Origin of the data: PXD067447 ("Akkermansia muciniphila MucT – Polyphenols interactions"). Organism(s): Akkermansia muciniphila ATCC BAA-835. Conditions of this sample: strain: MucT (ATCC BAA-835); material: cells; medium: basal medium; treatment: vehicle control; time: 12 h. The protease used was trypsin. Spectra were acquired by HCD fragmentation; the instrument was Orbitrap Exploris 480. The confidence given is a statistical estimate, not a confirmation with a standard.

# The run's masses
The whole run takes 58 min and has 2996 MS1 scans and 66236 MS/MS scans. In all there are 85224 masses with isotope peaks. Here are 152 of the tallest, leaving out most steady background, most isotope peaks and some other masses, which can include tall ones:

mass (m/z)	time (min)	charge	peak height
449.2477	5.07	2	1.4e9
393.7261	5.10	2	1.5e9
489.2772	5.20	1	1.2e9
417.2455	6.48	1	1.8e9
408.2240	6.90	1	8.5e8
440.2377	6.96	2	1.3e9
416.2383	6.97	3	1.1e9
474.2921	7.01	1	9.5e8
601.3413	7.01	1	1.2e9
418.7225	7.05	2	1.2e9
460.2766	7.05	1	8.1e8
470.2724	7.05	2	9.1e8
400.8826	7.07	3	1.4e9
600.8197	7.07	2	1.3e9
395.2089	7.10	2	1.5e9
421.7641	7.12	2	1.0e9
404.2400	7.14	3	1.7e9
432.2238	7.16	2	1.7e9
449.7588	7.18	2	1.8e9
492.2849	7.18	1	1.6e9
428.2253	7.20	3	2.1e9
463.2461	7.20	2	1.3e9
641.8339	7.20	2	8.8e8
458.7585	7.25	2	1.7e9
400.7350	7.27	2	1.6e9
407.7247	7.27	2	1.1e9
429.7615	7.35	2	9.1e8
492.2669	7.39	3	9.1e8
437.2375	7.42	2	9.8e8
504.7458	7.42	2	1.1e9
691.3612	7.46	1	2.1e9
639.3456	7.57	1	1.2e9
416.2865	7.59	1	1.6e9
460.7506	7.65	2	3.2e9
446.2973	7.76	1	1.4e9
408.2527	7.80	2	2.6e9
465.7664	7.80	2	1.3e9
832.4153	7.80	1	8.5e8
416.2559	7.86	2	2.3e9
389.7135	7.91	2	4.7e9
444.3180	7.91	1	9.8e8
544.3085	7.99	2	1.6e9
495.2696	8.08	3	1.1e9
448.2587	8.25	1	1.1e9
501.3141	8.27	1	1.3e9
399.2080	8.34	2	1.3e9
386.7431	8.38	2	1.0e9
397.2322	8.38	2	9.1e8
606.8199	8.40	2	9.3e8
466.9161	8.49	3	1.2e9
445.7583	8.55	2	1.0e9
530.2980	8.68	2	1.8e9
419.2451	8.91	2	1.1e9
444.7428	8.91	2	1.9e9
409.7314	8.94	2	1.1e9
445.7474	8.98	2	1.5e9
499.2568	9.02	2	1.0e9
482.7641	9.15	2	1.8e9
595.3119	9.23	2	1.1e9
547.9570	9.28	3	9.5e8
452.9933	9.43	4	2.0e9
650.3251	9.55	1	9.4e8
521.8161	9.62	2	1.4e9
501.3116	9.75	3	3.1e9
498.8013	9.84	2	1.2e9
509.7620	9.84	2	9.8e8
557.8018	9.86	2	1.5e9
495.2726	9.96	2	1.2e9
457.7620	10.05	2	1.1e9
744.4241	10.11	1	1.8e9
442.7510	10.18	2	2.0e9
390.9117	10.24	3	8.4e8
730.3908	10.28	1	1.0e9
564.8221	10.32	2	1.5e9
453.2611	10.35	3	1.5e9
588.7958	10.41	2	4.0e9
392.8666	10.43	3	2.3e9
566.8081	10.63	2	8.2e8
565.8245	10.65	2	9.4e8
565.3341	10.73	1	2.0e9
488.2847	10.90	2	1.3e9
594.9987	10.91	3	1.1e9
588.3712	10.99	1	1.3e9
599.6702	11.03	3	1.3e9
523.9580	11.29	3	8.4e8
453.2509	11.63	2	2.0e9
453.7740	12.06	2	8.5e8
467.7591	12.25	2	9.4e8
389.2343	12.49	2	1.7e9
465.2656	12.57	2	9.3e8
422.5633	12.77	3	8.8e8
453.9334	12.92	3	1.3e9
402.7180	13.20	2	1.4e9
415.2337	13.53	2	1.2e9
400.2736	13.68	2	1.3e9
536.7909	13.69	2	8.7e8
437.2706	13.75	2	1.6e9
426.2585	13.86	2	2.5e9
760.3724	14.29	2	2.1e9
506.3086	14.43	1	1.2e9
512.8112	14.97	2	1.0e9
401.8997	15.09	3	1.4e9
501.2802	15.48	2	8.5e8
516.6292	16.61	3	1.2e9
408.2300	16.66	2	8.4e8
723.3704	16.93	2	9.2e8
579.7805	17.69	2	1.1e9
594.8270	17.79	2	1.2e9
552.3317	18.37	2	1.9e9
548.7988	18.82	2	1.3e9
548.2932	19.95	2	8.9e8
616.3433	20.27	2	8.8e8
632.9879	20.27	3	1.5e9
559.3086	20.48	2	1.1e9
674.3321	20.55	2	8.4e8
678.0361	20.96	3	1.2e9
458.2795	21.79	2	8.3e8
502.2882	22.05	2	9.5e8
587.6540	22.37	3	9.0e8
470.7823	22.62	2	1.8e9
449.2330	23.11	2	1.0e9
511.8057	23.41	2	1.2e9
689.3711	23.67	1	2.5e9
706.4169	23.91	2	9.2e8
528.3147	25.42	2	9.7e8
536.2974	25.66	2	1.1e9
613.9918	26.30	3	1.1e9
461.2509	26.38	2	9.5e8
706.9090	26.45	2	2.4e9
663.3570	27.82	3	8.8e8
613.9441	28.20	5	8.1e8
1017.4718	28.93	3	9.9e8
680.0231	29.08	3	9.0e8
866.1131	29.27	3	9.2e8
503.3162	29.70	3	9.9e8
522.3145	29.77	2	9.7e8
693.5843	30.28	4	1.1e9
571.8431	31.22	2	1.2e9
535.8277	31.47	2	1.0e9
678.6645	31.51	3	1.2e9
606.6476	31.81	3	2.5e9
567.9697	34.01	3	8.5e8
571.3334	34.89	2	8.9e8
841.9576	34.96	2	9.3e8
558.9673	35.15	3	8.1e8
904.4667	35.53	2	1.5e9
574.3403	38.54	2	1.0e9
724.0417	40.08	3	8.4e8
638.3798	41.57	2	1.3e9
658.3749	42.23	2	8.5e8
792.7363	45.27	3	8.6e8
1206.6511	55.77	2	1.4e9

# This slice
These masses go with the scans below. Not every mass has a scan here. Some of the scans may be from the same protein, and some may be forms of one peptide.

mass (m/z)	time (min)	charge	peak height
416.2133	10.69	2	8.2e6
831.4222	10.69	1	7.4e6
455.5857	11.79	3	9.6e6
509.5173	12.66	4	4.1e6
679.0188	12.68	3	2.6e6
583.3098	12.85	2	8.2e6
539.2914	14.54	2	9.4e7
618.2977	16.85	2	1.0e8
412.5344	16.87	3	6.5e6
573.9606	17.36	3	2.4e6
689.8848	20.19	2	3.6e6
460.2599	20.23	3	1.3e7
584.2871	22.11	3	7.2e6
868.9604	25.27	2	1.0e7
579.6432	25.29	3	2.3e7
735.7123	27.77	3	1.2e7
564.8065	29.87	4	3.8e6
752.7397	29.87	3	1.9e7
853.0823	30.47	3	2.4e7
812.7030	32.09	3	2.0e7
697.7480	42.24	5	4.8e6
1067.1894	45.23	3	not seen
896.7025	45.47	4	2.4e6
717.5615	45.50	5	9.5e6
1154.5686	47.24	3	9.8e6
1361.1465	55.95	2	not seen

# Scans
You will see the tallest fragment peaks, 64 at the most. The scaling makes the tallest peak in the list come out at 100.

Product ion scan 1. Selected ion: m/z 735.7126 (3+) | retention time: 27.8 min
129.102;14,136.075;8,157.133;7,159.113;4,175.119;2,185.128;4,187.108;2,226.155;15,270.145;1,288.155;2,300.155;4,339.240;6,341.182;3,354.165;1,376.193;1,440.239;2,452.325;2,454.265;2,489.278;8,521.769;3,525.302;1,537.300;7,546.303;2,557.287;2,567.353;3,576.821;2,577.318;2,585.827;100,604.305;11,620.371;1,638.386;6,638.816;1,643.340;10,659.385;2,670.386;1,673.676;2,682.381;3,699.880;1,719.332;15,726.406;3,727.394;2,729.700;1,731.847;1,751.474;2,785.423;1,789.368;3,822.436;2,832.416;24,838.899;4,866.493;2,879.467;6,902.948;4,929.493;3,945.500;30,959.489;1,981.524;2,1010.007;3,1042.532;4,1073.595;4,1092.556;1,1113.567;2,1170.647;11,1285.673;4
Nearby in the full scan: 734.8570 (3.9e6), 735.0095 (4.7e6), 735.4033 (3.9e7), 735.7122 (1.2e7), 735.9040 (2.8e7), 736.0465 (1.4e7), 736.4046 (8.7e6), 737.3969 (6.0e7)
Proposed peptide: SVTLKVDGEYAYGYLKNER - 99%
From: Peptide chain release factor 2 (prfB, A0A2N8II65)
Ion assignments: immonium Y 136.075; a2 159.113; y1 175.119; b2 187.108; b3-H2O 270.145; b3 288.155; y7^2 440.239; y8^2 521.769; y4 546.303; y9^2 557.287; y10^2 638.816; y5 659.385; y17^3 673.676; b7-NH3 726.406; p-H2O^3 729.700; y12^2 731.847; y13^2 789.368; y6 822.436; y14^2 838.899; y7 879.467; y15^2 902.948; b9 929.493; y16^2 959.489; y17^2 1010.007; y8 1042.532; b10 1092.556; y9 1113.567
Another precursor seems to contribute: AIDPKLIDDLNSR, charge 2, m/z 735.40; its peaks: b2 185.128; b3 300.155; y3 376.193; y4 489.278; b5 525.302; y5 604.305; b6 638.386; y6 719.332; b7 751.474; y7 832.416; b8 866.493; y8 945.500; b9 981.524; y9 1073.595; y10 1170.647; y11 1285.673

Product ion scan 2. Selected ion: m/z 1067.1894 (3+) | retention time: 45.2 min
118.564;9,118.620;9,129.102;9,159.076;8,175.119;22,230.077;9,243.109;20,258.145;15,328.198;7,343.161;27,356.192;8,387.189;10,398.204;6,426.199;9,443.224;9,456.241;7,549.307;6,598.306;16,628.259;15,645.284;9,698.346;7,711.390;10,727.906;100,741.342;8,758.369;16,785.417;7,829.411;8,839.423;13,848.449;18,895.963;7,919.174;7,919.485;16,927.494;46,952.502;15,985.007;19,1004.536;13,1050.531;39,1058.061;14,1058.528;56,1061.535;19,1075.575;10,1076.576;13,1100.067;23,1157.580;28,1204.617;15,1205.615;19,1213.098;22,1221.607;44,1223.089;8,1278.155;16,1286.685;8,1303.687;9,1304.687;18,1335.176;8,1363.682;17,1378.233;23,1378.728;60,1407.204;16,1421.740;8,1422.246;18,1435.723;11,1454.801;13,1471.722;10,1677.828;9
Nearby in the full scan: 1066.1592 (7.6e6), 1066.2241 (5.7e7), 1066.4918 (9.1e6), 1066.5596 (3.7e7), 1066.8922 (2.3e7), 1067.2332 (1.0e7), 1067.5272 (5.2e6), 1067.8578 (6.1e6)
Proposed peptide: TGVESGNIQDVMDGNLDPFIEAMLRGHKR - 99%
From: Peptide chain release factor 2 (prfB, A0A2N8II65)
Ion assignments: b2 159.076; y1 175.119; b3 258.145; internal QDV 343.161; internal NIQ 356.192; b4 387.189; y9^2 549.307; b7-NH3 628.259; b7 645.284; y12^2 727.906; b8-NH3 741.342; b8 758.369; y13^2 785.417; y16^2 927.494; y17^2 985.007; y18^2 1050.531; p-NH3^3 1061.535; y19^2 1100.067; y20^2 1157.580; y21-NH3^2 1213.098; y21^2 1221.607; y22^2 1278.155; y23^2 1335.176; y24^2 1363.682; y25^2 1407.204; y12 1454.801; y26^2 1471.722

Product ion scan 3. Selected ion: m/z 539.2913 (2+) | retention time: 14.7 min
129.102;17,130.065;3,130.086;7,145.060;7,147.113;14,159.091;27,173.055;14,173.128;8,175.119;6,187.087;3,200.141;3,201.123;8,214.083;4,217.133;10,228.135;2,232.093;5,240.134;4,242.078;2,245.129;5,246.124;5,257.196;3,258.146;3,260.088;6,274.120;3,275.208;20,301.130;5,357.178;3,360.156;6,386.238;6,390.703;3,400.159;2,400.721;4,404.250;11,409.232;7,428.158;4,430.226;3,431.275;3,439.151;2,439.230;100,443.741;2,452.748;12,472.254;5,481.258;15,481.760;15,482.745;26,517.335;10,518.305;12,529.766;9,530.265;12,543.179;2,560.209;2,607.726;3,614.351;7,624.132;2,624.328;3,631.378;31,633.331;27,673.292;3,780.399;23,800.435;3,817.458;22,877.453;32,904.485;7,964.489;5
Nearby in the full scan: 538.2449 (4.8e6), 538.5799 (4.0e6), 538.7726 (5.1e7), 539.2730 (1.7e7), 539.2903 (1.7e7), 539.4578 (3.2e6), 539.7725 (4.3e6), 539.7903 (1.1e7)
Proposed peptide: ISPFDSAGKR - 99%
From: Peptide chain release factor 2 (prfB, A0A2N8II65)
Ion assignments: a2 173.128; y1 175.119; b2 201.123; internal PFD 360.156; y7^2 390.703; y8-H2O^2 430.226; y4 431.275; y8^2 439.230; y9^2 482.745; y5 518.305; y6 633.331; y7 780.399; y8 877.453; y9 964.489
Another precursor seems to contribute: DGSWNIEKK, charge 2, m/z 538.77; its peaks: y1 147.113; b2 173.055; b3 260.088; y2 275.208; y3 404.250; y4 517.335; b5 560.209; y5 631.378; b6 673.292; y6 817.458; y7 904.485

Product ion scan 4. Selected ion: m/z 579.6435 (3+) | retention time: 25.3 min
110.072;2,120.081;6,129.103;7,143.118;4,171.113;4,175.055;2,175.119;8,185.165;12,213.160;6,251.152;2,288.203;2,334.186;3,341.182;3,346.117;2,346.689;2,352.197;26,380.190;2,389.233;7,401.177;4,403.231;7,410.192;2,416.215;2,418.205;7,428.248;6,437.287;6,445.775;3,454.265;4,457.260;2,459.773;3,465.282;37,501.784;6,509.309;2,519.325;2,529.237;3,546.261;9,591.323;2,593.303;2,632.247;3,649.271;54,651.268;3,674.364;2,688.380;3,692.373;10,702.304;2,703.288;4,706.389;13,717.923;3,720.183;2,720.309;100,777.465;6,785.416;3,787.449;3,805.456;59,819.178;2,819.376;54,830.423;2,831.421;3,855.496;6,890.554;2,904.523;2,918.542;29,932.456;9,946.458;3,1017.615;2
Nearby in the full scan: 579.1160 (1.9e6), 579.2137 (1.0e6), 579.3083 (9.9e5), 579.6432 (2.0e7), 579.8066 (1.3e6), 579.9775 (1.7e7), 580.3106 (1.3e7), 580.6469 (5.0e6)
Proposed peptide: ITHIPSGVIVACQNER - 99%
From: Peptide chain release factor 2 (prfB, A0A2N8II65)
Ion assignments: immonium H 110.072; internal VA-CO 143.118; internal VA 171.113; internal AC 175.055; y1 175.119; internal VI-CO 185.165; internal VI 213.160; internal HI 251.152; b3-H2O 334.186; internal PSGV 341.182; internal CQN 346.117; b3 352.197; y3-NH3 401.177; b8^2 403.231; y7^2 410.192; y3 418.205; a4 437.287; internal PSGVI 454.265; b9^2 459.773; b4 465.282; b10^2 509.309; y4-NH3 529.237; y4 546.261; y5-NH3 632.247; y5 649.271; b7-H2O 688.380; y6-H2O 702.304; y6-NH3 703.288; b7 706.389; y6 720.309; a8 777.465; b8-H2O 787.449; b8 805.456; y7 819.376; b9 918.542; y8 932.456; b10 1017.615

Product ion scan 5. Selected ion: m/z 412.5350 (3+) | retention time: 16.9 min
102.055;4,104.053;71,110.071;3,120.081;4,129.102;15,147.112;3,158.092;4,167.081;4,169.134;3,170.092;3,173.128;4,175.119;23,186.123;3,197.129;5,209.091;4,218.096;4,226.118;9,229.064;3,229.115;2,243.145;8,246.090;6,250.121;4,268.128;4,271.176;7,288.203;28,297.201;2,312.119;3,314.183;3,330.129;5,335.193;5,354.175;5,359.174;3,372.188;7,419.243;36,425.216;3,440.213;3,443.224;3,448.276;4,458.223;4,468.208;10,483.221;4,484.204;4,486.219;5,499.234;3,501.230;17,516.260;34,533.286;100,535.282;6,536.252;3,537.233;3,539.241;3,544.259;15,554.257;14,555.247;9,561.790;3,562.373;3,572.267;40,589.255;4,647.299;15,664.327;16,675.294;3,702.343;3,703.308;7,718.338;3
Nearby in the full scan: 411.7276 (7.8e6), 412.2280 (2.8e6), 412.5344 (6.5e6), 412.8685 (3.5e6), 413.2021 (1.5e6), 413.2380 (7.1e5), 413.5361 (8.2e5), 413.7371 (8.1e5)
Proposed peptide: NKEEAMNMLR - 99%
From: Peptide chain release factor 2 (prfB, A0A2N8II65)
Ion assignments: immonium E 102.055; immonium M 104.053; y1-NH3 158.092; y1 175.119; internal MN-CO 218.096; b2-NH3 226.118; b2 243.145; internal MN 246.090; y2-NH3 271.176; y2 288.203; internal EEA-H2O 312.119; internal EEA 330.129; b3-H2O 354.175; internal NML 359.174; b3 372.188; y3 419.243; internal KEEA 458.223; b4-H2O 483.221; b4-NH3 484.204; b4 501.230; y4-NH3 516.260; y4 533.286; b5-H2O 554.257; b5 572.267; y5-NH3 647.299; y5 664.327; b6 703.308; y6-NH3 718.338

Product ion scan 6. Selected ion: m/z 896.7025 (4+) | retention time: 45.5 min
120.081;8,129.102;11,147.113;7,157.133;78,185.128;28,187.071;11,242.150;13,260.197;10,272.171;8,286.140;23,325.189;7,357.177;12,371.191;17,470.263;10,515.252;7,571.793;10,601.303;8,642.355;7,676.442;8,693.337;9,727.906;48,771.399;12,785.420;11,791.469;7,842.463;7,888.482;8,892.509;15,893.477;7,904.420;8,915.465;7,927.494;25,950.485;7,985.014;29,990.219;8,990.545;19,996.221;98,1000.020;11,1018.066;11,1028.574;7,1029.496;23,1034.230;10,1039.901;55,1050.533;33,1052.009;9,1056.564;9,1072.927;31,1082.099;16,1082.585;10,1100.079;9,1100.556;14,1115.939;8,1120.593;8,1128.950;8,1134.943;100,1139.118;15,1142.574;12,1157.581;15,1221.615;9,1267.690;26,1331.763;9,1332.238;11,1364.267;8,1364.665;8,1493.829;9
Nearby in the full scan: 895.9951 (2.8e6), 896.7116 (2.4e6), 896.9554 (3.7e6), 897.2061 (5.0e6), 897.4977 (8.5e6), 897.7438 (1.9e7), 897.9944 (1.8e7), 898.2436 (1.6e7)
Compared with scan 2, the neutral mass is about 384.23 Da heavier. Recurring here: that scan's y12^2, y13^2, y16^2, y17^2, y18^2, y19^2, y20^2 and y21^2. Moved by the same mass: scan 2's b7 to 1029.496 (b10 here).
Proposed peptide: DLRTGVESGNIQDVMDGNLDPFIEAMLRGHKR - 90%
From: Peptide chain release factor 2 (prfB, A0A2N8II65)
Ion assignments: immonium F 120.081; internal GVE 286.140; internal IQD 357.177; b10^2 515.252; b11^2 571.793; b6 642.355; b13^2 693.337; y12^2 727.906; b7 771.399; y13^2 785.420; b9 915.465; y16^2 927.494; y17^2 985.014; b10 1029.496; y18^2 1050.533; y19^2 1100.079; b11 1142.574; y20^2 1157.581; y21^2 1221.615
Another precursor seems to contribute: AIGEVMPNLKGSLNGASFRVPTPTGSLTDFVAVLK, charge 4, m/z 897.49; its peaks: y1 147.113; b2 185.128; b3 242.150; y2 260.197; b4 371.191; b5 470.263; b6 601.303; y6 676.442; y7 791.469; y8 892.509

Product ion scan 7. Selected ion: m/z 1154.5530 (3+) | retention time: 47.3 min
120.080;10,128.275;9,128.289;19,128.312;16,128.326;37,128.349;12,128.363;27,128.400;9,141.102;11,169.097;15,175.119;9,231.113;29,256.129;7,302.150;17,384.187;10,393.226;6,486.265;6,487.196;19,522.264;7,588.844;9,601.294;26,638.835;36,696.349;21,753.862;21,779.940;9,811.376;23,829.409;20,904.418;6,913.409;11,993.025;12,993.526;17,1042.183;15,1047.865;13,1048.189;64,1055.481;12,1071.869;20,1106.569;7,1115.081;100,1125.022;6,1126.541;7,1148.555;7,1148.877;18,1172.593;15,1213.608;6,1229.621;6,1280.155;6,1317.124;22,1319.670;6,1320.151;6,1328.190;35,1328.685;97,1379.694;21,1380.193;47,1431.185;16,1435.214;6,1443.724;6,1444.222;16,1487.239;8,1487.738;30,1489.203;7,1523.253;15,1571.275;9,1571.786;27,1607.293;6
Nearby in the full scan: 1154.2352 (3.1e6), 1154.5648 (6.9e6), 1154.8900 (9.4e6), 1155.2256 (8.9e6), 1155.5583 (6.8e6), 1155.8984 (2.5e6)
Proposed peptide: SRLEDIDAAIELAQEADDDDLGREAVEEFAR - 90%
From: Peptide chain release factor 2 (prfB, A0A2N8II65)
Ion assignments: immonium F 120.080; y1 175.119; y3 393.226; b4 486.265; y4 522.264; b5 601.294; y11^2 638.835; y12^2 696.349; y13^2 753.862; y14^2 811.376; b7 829.409; y16^2 904.418; y9 1106.569; y20^2 1125.022; p-H2O^3 1148.555; p-NH3^3 1148.877; b11 1213.608; y24^2 1317.124; y26^2 1431.185

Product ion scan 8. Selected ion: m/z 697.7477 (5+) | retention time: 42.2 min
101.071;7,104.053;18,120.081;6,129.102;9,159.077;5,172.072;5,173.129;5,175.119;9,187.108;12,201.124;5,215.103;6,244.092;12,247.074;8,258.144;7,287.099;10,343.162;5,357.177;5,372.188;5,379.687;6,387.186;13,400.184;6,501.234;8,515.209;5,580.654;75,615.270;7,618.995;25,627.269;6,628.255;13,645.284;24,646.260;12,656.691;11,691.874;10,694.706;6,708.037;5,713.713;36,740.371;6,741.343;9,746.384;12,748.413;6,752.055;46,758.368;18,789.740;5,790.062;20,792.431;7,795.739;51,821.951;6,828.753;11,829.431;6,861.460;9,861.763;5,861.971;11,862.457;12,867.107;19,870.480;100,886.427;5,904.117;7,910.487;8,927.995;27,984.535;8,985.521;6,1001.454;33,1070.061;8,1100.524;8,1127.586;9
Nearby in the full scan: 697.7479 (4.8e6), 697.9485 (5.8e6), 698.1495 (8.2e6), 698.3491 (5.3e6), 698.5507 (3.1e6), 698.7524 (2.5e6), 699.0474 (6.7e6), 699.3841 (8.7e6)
Relative to scan 2, the neutral mass is about 285.16 Da heavier. The peaks in common include scan 2's b2, b3, b4, b7, b8 and y1. Shifted by that mass, divided by the ion's charge: that scan's y9^2 to 691.874 (y11^2 here), y12^2 to 870.480 (y14^2 here), y13^2 to 927.995 (y15^2 here), y16^2 to 1070.061 (y18^2 here), y17^2 to 1127.586 (y19^2 here).
Proposed peptide: TGVESGNIQDVMDGNLDPFIEAMLRGHKRER - 99%
From: Peptide chain release factor 2 (prfB, A0A2N8II65)
Ion assignments: immonium Q 101.071; immonium M 104.053; immonium F 120.081; b2 159.077; internal GN 172.072; y1 175.119; internal DV-CO 187.108; internal DV 215.103; internal QD 244.092; internal MD 247.074; b3 258.144; internal DGN 287.099; internal QDV 343.162; internal IQD 357.177; internal SGNI 372.188; b4 387.186; internal DGNL 400.184; y14^3 580.654; y15^3 618.995; b7-H2O 627.269; b7-NH3 628.255; b7 645.284; y16^3 656.691; y11^2 691.874; y17^3 694.706; y18^3 713.713; b8-NH3 741.343; y12^2 748.413; y19^3 752.055; b8 758.368; y20^3 795.739; y13^2 821.951; y21^3 828.753; y14-NH3^2 861.971; y22^3 867.107; y14^2 870.480; b9 886.427; y15^2 927.995; y16^2 984.535; b10 1001.454; y18^2 1070.061; b11 1100.524; y19^2 1127.586

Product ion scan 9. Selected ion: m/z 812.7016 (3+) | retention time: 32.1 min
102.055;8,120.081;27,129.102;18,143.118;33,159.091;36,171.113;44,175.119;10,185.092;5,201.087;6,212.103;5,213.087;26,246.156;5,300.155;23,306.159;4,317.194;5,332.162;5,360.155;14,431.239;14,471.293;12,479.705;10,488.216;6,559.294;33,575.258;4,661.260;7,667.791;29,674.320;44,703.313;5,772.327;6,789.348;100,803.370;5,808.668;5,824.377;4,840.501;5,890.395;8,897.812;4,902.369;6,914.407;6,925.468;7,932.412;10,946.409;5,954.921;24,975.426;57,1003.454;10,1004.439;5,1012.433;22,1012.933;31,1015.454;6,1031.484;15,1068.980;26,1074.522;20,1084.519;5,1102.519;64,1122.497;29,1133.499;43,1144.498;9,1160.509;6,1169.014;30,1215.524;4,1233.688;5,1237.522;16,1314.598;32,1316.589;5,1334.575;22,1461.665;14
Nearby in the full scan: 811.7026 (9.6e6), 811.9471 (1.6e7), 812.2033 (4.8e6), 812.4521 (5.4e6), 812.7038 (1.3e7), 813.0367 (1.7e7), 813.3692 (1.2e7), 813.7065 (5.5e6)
Proposed peptide: VAELDERMSAPDFWDDQNAAR - 99%
From: Peptide chain release factor 2 (prfB, A0A2N8II65)
Ion assignments: immonium E 102.055; immonium F 120.081; a2 143.118; immonium W 159.091; b2 171.113; y1 175.119; internal PD-CO 185.092; internal AE 201.087; internal PD 213.087; y2 246.156; b3 300.155; y3 317.194; internal PDF 360.155; y4 431.239; y8-NH3^2 479.705; y8^2 488.216; y5 559.294; internal PDFWD 661.260; y11^2 667.791; y6 674.320; y12^2 703.313; y7-NH3 772.327; y7 789.348; b14^2 824.377; y15^2 890.395; y16-NH3^2 946.409; y16^2 954.921; y8 975.426; y17^2 1012.433; y17^2 iso1 1012.933; b9 1031.484; y18^2 1068.980; a10 1074.522; b10 1102.519; y9 1122.497; y19^2 1133.499; y20-NH3^2 1160.509; y20^2 1169.014; y10 1237.522; b12 1314.598; y11 1334.575; b13 1461.665

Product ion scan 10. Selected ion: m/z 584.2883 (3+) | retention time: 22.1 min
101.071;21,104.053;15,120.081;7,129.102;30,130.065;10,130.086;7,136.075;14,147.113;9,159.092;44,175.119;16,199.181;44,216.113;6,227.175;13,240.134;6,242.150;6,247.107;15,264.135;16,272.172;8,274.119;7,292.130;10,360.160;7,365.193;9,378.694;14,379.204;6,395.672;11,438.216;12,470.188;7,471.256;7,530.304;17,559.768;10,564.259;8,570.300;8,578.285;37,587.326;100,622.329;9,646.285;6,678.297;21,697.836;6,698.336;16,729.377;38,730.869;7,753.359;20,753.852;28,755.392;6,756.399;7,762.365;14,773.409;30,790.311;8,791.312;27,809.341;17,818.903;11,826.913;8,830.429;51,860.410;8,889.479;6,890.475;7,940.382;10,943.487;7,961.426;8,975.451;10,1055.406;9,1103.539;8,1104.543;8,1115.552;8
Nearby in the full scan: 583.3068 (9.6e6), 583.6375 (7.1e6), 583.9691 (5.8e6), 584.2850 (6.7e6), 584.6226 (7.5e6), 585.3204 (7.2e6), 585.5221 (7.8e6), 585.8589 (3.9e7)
Proposed peptide: QYSEKGDIGWGNQIR - 99%
From: Peptide chain release factor 2 (prfB, A0A2N8II65)
Ion assignments: a1 101.071; immonium Y 136.075; immonium W 159.092; y1 175.119; internal QI 242.150; a2 264.135; b2-H2O 274.119; b2 292.130; y6-NH3^2 378.694; b7-H2O^2 395.672; y4 530.304; y5-NH3 570.300; p-H2O^3 578.285; y5 587.326; y11^2 622.329; y6 773.409; b7-NH3 791.312; y7 830.429; b9-NH3 961.426; y10 1115.552
Another precursor seems to contribute: LLQYQKDMPEENIK, charge 3, m/z 583.64; its peaks: y1 147.113; b2 227.175; y6 729.377; b7 889.479; y8 975.451; y9 1103.539

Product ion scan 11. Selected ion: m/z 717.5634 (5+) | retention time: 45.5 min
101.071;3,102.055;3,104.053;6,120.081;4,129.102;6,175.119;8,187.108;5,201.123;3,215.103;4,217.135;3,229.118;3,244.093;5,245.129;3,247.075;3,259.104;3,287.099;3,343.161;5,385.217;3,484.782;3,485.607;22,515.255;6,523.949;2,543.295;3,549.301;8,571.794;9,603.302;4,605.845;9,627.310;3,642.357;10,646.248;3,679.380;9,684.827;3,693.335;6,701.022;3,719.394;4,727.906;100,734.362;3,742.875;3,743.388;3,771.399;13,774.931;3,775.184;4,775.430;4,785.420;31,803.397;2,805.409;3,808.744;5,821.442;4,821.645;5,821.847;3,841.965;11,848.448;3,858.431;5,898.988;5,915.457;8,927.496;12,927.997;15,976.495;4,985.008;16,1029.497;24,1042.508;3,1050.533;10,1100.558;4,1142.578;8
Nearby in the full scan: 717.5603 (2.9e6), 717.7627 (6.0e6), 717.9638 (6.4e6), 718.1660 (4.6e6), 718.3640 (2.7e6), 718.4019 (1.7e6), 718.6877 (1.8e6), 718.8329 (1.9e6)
The same neutral mass as scan 6, in a different charge state and at about the same time. Shared peaks include scan 6's b11, b11^2, b13^2, y12^2, y13^2, y16^2, y17^2 and y18^2.
Proposed peptide: DLRTGVESGNIQDVMDGNLDPFIEAMLRGHKR - 99%
From: Peptide chain release factor 2 (prfB, A0A2N8II65)
Ion assignments: immonium Q 101.071; immonium E 102.055; immonium M 104.053; immonium F 120.081; y1 175.119; internal DV-CO 187.108; a2 201.123; internal DV 215.103; internal PF-CO 217.135; b2 229.118; internal QD 244.093; internal PF 245.129; internal MD 247.075; internal SGN 259.104; internal DGN 287.099; internal QDV 343.161; b3 385.217; y8^2 484.782; y12^3 485.607; b10^2 515.255; y13^3 523.949; b5 543.295; y9^2 549.301; b11^2 571.794; y10^2 605.845; b12-NH3^2 627.310; b6 642.357; y11^2 679.380; b13-NH3^2 684.827; b13^2 693.335; y12-NH3^2 719.394; y12^2 727.906; b14-NH3^2 734.362; b14^2 742.875; b7 771.399; y13^2 785.420; y14^2 841.965; b8 858.431; y15^2 898.988; b9 915.457; y16^2 927.496; y16^2 iso1 927.997; y17-NH3^2 976.495; y17^2 985.008; b10 1029.497; y18^2 1050.533; b11 1142.578

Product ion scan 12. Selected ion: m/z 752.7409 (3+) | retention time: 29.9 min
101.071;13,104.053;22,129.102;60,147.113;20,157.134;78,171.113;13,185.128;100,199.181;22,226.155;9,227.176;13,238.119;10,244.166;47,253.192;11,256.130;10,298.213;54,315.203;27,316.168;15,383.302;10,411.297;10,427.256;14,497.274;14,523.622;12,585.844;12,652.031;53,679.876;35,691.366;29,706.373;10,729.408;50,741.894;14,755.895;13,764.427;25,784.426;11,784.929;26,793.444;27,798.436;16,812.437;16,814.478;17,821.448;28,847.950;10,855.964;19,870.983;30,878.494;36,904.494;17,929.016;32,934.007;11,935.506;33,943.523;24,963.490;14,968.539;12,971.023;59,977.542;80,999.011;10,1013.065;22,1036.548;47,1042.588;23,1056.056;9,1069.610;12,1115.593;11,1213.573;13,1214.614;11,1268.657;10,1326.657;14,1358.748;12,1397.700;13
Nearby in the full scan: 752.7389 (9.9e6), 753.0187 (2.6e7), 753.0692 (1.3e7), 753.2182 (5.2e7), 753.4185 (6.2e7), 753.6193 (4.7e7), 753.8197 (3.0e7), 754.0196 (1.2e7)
Proposed peptide: ALMAEVNPLKHRMEAFSALK - 90%
From: Peptide chain release factor 2 (prfB, A0A2N8II65)
Ion assignments: immonium M 104.053; y1-H2O 129.102; y1 147.113; a2 157.134; b2 185.128; b3 316.168; y18^3 691.366; y13^2 764.427; y14-H2O^2 812.437; y14^2 821.448; y15^2 870.983; y16^2 935.506; b17^2 963.490; y17^2 971.023; b18^2 999.011; y18^2 1036.548

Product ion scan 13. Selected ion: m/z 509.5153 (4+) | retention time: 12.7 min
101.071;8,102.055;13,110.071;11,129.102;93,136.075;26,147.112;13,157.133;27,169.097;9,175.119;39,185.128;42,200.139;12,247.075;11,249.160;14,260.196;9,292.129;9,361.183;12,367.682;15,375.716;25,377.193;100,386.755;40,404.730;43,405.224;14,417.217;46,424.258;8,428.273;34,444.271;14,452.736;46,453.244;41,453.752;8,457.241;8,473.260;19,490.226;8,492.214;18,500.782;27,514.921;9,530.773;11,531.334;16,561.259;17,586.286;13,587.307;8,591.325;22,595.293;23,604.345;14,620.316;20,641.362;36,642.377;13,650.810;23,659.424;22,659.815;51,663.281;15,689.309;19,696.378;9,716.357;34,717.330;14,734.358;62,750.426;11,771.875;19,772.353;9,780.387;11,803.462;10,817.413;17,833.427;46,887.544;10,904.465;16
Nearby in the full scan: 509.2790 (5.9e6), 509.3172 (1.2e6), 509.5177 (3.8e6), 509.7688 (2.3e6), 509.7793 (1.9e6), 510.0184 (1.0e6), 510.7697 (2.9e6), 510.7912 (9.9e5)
Proposed peptide: AKLYQIEEDKKQAEADR - 99%
From: Peptide chain release factor 2 (prfB, A0A2N8II65)
Ion assignments: immonium Q 101.071; immonium E 102.055; immonium Y 136.075; y1 175.119; b2 200.139; y3 361.183; internal KQAE 457.241; y8^2 473.260; y4 490.226; y9^2 530.773; y5 561.259; y10-H2O^2 586.286; y10^2 595.293; b5 604.345; y11-H2O^2 650.810; y11^2 659.815; y12^2 716.357; y13-NH3^2 771.875; y13^2 780.387; y7 817.413

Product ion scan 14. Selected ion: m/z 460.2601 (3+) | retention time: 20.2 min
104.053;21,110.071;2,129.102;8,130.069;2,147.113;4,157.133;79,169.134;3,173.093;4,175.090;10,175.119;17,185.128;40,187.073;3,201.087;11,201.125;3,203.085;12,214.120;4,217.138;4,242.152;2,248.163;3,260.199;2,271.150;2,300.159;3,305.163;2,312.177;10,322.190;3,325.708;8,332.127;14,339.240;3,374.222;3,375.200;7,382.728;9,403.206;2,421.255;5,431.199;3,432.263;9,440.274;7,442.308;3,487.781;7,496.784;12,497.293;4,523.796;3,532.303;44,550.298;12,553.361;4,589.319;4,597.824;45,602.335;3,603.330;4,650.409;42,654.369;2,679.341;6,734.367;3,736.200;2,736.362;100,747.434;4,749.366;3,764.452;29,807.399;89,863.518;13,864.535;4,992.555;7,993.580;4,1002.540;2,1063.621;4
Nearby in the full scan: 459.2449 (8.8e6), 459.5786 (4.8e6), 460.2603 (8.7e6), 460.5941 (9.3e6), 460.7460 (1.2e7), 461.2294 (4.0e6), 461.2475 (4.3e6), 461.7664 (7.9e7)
Relative to scan 12, this peptide measures about 877.44 Da lighter. Recurring here: scan 12's b2. Moved by the same mass, divided by the ion's charge: that scan's y13^2 to 325.708 (y5^2 here), y14^2 to 382.728 (y6^2 here), y15^2 to 432.263 (y7^2 here), y16^2 to 496.784 (y8^2 here), y17^2 to 532.303 (y9^2 here).
Proposed peptide: ALMAEVNPLKHR - 99%
From: Peptide chain release factor 2 (prfB, A0A2N8II65)
Ion assignments: immonium M 104.053; immonium H 110.071; a2 157.133; internal AE-CO 173.093; internal MA-CO 175.090; y1 175.119; b2 185.128; internal AE 201.087; internal MA 203.085; internal VN 214.120; y2 312.177; y5^2 325.708; internal MAE 332.127; internal PLK 339.240; y6^2 382.728; internal MAEV 431.199; y7^2 432.263; y3 440.274; y8-H2O^2 487.781; y8^2 496.784; y9-NH3^2 523.796; y9^2 532.303; y4 553.361; y10^2 597.824; y5 650.409; y11^2 654.369; y6 764.452; y7 863.518; y8 992.555
Another precursor seems to contribute: IAGEEVFR, charge 2, m/z 460.75; its peaks: b3 242.152; y3 421.255; y4 550.298; y5 679.341; y6 736.362; y7 807.399

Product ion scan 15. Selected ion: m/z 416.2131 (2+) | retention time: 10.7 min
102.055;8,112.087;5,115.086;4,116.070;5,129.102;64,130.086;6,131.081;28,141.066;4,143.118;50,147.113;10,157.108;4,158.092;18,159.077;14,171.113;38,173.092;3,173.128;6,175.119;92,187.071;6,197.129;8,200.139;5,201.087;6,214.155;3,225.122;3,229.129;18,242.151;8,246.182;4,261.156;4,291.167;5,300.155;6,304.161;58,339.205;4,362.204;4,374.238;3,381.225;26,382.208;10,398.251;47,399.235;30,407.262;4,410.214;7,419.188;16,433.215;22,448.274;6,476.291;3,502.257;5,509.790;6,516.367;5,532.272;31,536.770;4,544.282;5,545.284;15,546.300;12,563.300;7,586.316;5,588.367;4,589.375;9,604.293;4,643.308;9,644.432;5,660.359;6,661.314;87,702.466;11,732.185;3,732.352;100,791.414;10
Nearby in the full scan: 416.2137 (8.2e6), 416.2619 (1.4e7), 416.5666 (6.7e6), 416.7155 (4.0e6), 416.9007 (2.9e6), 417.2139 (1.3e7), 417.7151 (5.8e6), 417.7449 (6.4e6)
Against scan 9, the neutral mass is about 1604.67 Da lighter. Shared peaks include that scan's b2, b3 and y1.
Proposed peptide: VAELDER - 99%
From: Peptide chain release factor 2 (prfB, A0A2N8II65)
Ion assignments: immonium E 102.055; immonium R-NH3 112.087; a2 143.118; y1-H2O 157.108; y1-NH3 158.092; b2 171.113; internal AE-CO 173.092; y1 175.119; internal AE 201.087; b3 300.155; y2 304.161; y3 419.188; y4 532.272; y5-H2O 643.308; y5 661.314; y6 732.352
Another precursor seems to contribute: SAAKVEVDTTVK, charge 3, m/z 416.57; its peaks: y1 147.113; b2 159.077; y2 246.182; y4 448.274; y5 563.300; b6 586.316; y7 791.414

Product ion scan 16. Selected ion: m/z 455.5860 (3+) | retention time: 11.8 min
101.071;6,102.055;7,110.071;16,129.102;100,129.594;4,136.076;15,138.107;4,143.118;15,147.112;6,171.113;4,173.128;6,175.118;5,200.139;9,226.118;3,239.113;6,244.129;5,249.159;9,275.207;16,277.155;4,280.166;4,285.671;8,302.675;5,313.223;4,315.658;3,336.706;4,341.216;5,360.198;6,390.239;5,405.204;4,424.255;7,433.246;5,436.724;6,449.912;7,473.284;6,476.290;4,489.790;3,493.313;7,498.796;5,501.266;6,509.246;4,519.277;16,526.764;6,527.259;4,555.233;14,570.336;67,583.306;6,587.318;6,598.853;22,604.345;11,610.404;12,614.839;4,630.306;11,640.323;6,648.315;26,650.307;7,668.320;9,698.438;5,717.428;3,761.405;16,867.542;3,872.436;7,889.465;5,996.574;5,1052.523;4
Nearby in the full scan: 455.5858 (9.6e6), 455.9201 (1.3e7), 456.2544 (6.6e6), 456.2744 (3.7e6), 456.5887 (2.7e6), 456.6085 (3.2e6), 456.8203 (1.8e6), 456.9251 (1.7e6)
Compared with scan 13, the neutral mass is about 670.30 Da lighter. Recurring here: scan 13's b2 and b5. Moved by the same mass, divided by the ion's charge: that scan's y7 to 147.112 (y1 here), y8^2 to 138.107 (y2^2 here).
Proposed peptide: AKLYQIEEDKK - 99%
From: Peptide chain release factor 2 (prfB, A0A2N8II65)
Ion assignments: immonium Q 101.071; immonium E 102.055; y1-H2O 129.102; y2-NH3^2 129.594; immonium Y 136.076; y2^2 138.107; y1 147.112; b2 200.139; y2 275.207; b5^2 302.675; b3 313.223; y5-H2O^2 315.658; y3 390.239; y7-NH3^2 436.724; p-NH3^3 449.912; b4 476.290; y4-H2O 501.266; y4 519.277; y8^2 526.764; y9^2 583.306; b5-NH3 587.318; b5 604.345; y5-H2O 630.306; y5 648.315; b6 717.428; y6 761.405; y7-NH3 872.436; y7 889.465; y8 1052.523

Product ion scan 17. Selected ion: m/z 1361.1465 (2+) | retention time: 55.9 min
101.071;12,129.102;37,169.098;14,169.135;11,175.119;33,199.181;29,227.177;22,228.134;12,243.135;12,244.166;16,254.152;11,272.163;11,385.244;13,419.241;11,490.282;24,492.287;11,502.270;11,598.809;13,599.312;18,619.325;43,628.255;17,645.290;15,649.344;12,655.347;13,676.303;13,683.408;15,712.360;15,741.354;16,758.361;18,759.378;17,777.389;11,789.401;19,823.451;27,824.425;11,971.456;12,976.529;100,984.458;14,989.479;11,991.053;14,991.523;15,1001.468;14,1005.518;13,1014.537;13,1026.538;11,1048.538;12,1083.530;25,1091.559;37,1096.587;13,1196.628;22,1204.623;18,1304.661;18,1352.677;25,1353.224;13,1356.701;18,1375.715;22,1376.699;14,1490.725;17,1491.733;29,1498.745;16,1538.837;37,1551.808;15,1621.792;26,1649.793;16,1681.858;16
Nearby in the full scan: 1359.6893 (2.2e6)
Compared with scan 2, the neutral mass is about 478.27 Da lighter. Shared peaks include scan 2's b7, b8 and y1. Moved by the same mass: scan 2's y12 to 976.529 (y8 here).
Proposed peptide: TGVESGNIQDVMDGNLDPFIEAMLR - 99%
From: Peptide chain release factor 2 (prfB, A0A2N8II65)
Ion assignments: immonium Q 101.071; y1 175.119; y3 419.241; y4 490.282; y5 619.325; b7-NH3 628.255; b7 645.290; b8-NH3 741.354; b8 758.361; y8 976.529; b10 1001.468; y9 1091.559; y10 1204.623; y12 1375.715; y13 1490.725; y13 iso1 1491.733; y14 1621.792

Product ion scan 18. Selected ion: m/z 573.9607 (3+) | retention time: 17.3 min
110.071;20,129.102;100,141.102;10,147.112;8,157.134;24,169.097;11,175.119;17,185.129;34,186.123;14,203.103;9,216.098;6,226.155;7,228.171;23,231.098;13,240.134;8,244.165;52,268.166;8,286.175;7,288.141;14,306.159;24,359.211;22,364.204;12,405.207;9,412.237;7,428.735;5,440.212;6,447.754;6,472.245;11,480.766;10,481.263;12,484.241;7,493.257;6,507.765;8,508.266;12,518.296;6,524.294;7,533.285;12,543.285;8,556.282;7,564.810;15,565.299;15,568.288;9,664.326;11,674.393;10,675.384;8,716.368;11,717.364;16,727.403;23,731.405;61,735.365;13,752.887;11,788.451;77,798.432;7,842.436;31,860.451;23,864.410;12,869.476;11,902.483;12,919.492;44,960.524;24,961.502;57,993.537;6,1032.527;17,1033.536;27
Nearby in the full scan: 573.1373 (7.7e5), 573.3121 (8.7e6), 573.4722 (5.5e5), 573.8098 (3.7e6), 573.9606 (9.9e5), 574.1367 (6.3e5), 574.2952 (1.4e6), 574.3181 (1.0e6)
Relative to scan 5, the neutral mass is about 484.28 Da heavier. The peaks in common include scan 5's y1, y4 and y5.
Proposed peptide: SQLRNKEEAMNMLR - 90%
From: Peptide chain release factor 2 (prfB, A0A2N8II65)
Ion assignments: y1 175.119; b2 216.098; b7^2 428.735; b8^2 493.257; y4 533.285; p-NH3^3 568.288; y5 664.326; y6 735.365; y12^2 752.887; y7 864.410
Another precursor seems to contribute: IATEGVGITER, charge 2, m/z 573.31; its peaks: b2 185.129; b3 286.175; y3 405.207; y4 518.296; y7 731.405; y8 860.451; y10 1032.527

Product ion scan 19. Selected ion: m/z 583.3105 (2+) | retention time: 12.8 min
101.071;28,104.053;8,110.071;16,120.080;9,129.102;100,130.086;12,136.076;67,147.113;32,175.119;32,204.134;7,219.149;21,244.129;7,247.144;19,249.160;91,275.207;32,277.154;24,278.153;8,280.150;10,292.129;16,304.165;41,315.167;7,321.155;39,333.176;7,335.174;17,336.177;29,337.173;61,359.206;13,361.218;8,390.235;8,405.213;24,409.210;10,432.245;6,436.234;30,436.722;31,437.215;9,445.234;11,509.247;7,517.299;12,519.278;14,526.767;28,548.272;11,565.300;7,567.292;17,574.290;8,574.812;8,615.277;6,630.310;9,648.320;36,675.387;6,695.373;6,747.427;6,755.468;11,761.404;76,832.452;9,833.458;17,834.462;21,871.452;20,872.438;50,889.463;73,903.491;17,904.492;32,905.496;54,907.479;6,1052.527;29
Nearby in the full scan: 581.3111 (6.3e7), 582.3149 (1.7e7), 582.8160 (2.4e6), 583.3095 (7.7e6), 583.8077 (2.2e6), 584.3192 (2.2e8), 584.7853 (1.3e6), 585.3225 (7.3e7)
Relative to scan 16, this peptide measures about 199.13 Da lighter. Shared peaks include that scan's y2, y3, y4, y5, y6, y7, y8 and y8^2. Moved by the same mass: that scan's b4 to 277.154 (b2 here), b5 to 405.213 (b3 here).
Proposed peptide: LYQIEEDKK - 99%
From: Peptide chain release factor 2 (prfB, A0A2N8II65)
Ion assignments: immonium Q 101.071; y1-H2O 129.102; y1-NH3 130.086; immonium Y 136.076; y1 147.113; internal DK 244.129; a2 249.160; y2 275.207; b2 277.154; internal YQ 292.129; y3 390.235; b3 405.213; y7-H2O^2 436.234; y7-NH3^2 436.722; y7^2 445.234; y4 519.278; y8^2 526.767; b5-NH3 630.310; y5 648.320; y6 761.404; y7-H2O 871.452; y7-NH3 872.438; y7 889.463; y8 1052.527

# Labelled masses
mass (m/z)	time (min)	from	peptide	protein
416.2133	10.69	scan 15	VAELDER	prfB
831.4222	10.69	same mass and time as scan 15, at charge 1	VAELDER	prfB
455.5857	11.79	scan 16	AKLYQIEEDKK	prfB
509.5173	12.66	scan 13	AKLYQIEEDKKQAEADR	prfB
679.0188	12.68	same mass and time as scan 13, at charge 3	AKLYQIEEDKKQAEADR	prfB
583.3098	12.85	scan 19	LYQIEEDKK	prfB
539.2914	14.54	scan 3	ISPFDSAGKR	prfB
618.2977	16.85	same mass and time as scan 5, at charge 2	NKEEAMNMLR	prfB
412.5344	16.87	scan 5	NKEEAMNMLR	prfB
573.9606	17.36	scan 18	SQLRNKEEAMNMLR	prfB
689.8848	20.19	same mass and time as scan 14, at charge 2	ALMAEVNPLKHR	prfB
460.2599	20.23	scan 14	ALMAEVNPLKHR	prfB
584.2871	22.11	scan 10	QYSEKGDIGWGNQIR	prfB
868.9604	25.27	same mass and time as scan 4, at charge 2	ITHIPSGVIVACQNER	prfB
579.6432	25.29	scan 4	ITHIPSGVIVACQNER	prfB
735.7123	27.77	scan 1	SVTLKVDGEYAYGYLKNER	prfB
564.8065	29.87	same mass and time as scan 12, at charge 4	ALMAEVNPLKHRMEAFSALK	prfB
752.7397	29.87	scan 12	ALMAEVNPLKHRMEAFSALK	prfB
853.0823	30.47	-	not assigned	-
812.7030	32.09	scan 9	VAELDERMSAPDFWDDQNAAR	prfB
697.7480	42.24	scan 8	TGVESGNIQDVMDGNLDPFIEAMLRGHKRER	prfB
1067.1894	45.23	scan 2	TGVESGNIQDVMDGNLDPFIEAMLRGHKR	prfB
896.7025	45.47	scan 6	DLRTGVESGNIQDVMDGNLDPFIEAMLRGHKR	prfB
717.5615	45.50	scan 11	DLRTGVESGNIQDVMDGNLDPFIEAMLRGHKR	prfB
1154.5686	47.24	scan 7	SRLEDIDAAIELAQEADDDDLGREAVEEFAR	prfB
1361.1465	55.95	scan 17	TGVESGNIQDVMDGNLDPFIEAMLR	prfB

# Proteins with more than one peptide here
- Scans 1, 2, 3, 4, 5, 6, 7, 8, 9, 10, 11, 12, 13, 14, 15, 16, 17, 18 and 19: 18 peptides of Peptide chain release factor 2 (prfB, A0A2N8II65). These scans cover residues 32-103, 176-194, 202-211, 261-322 and 334-367 of its 367 residues.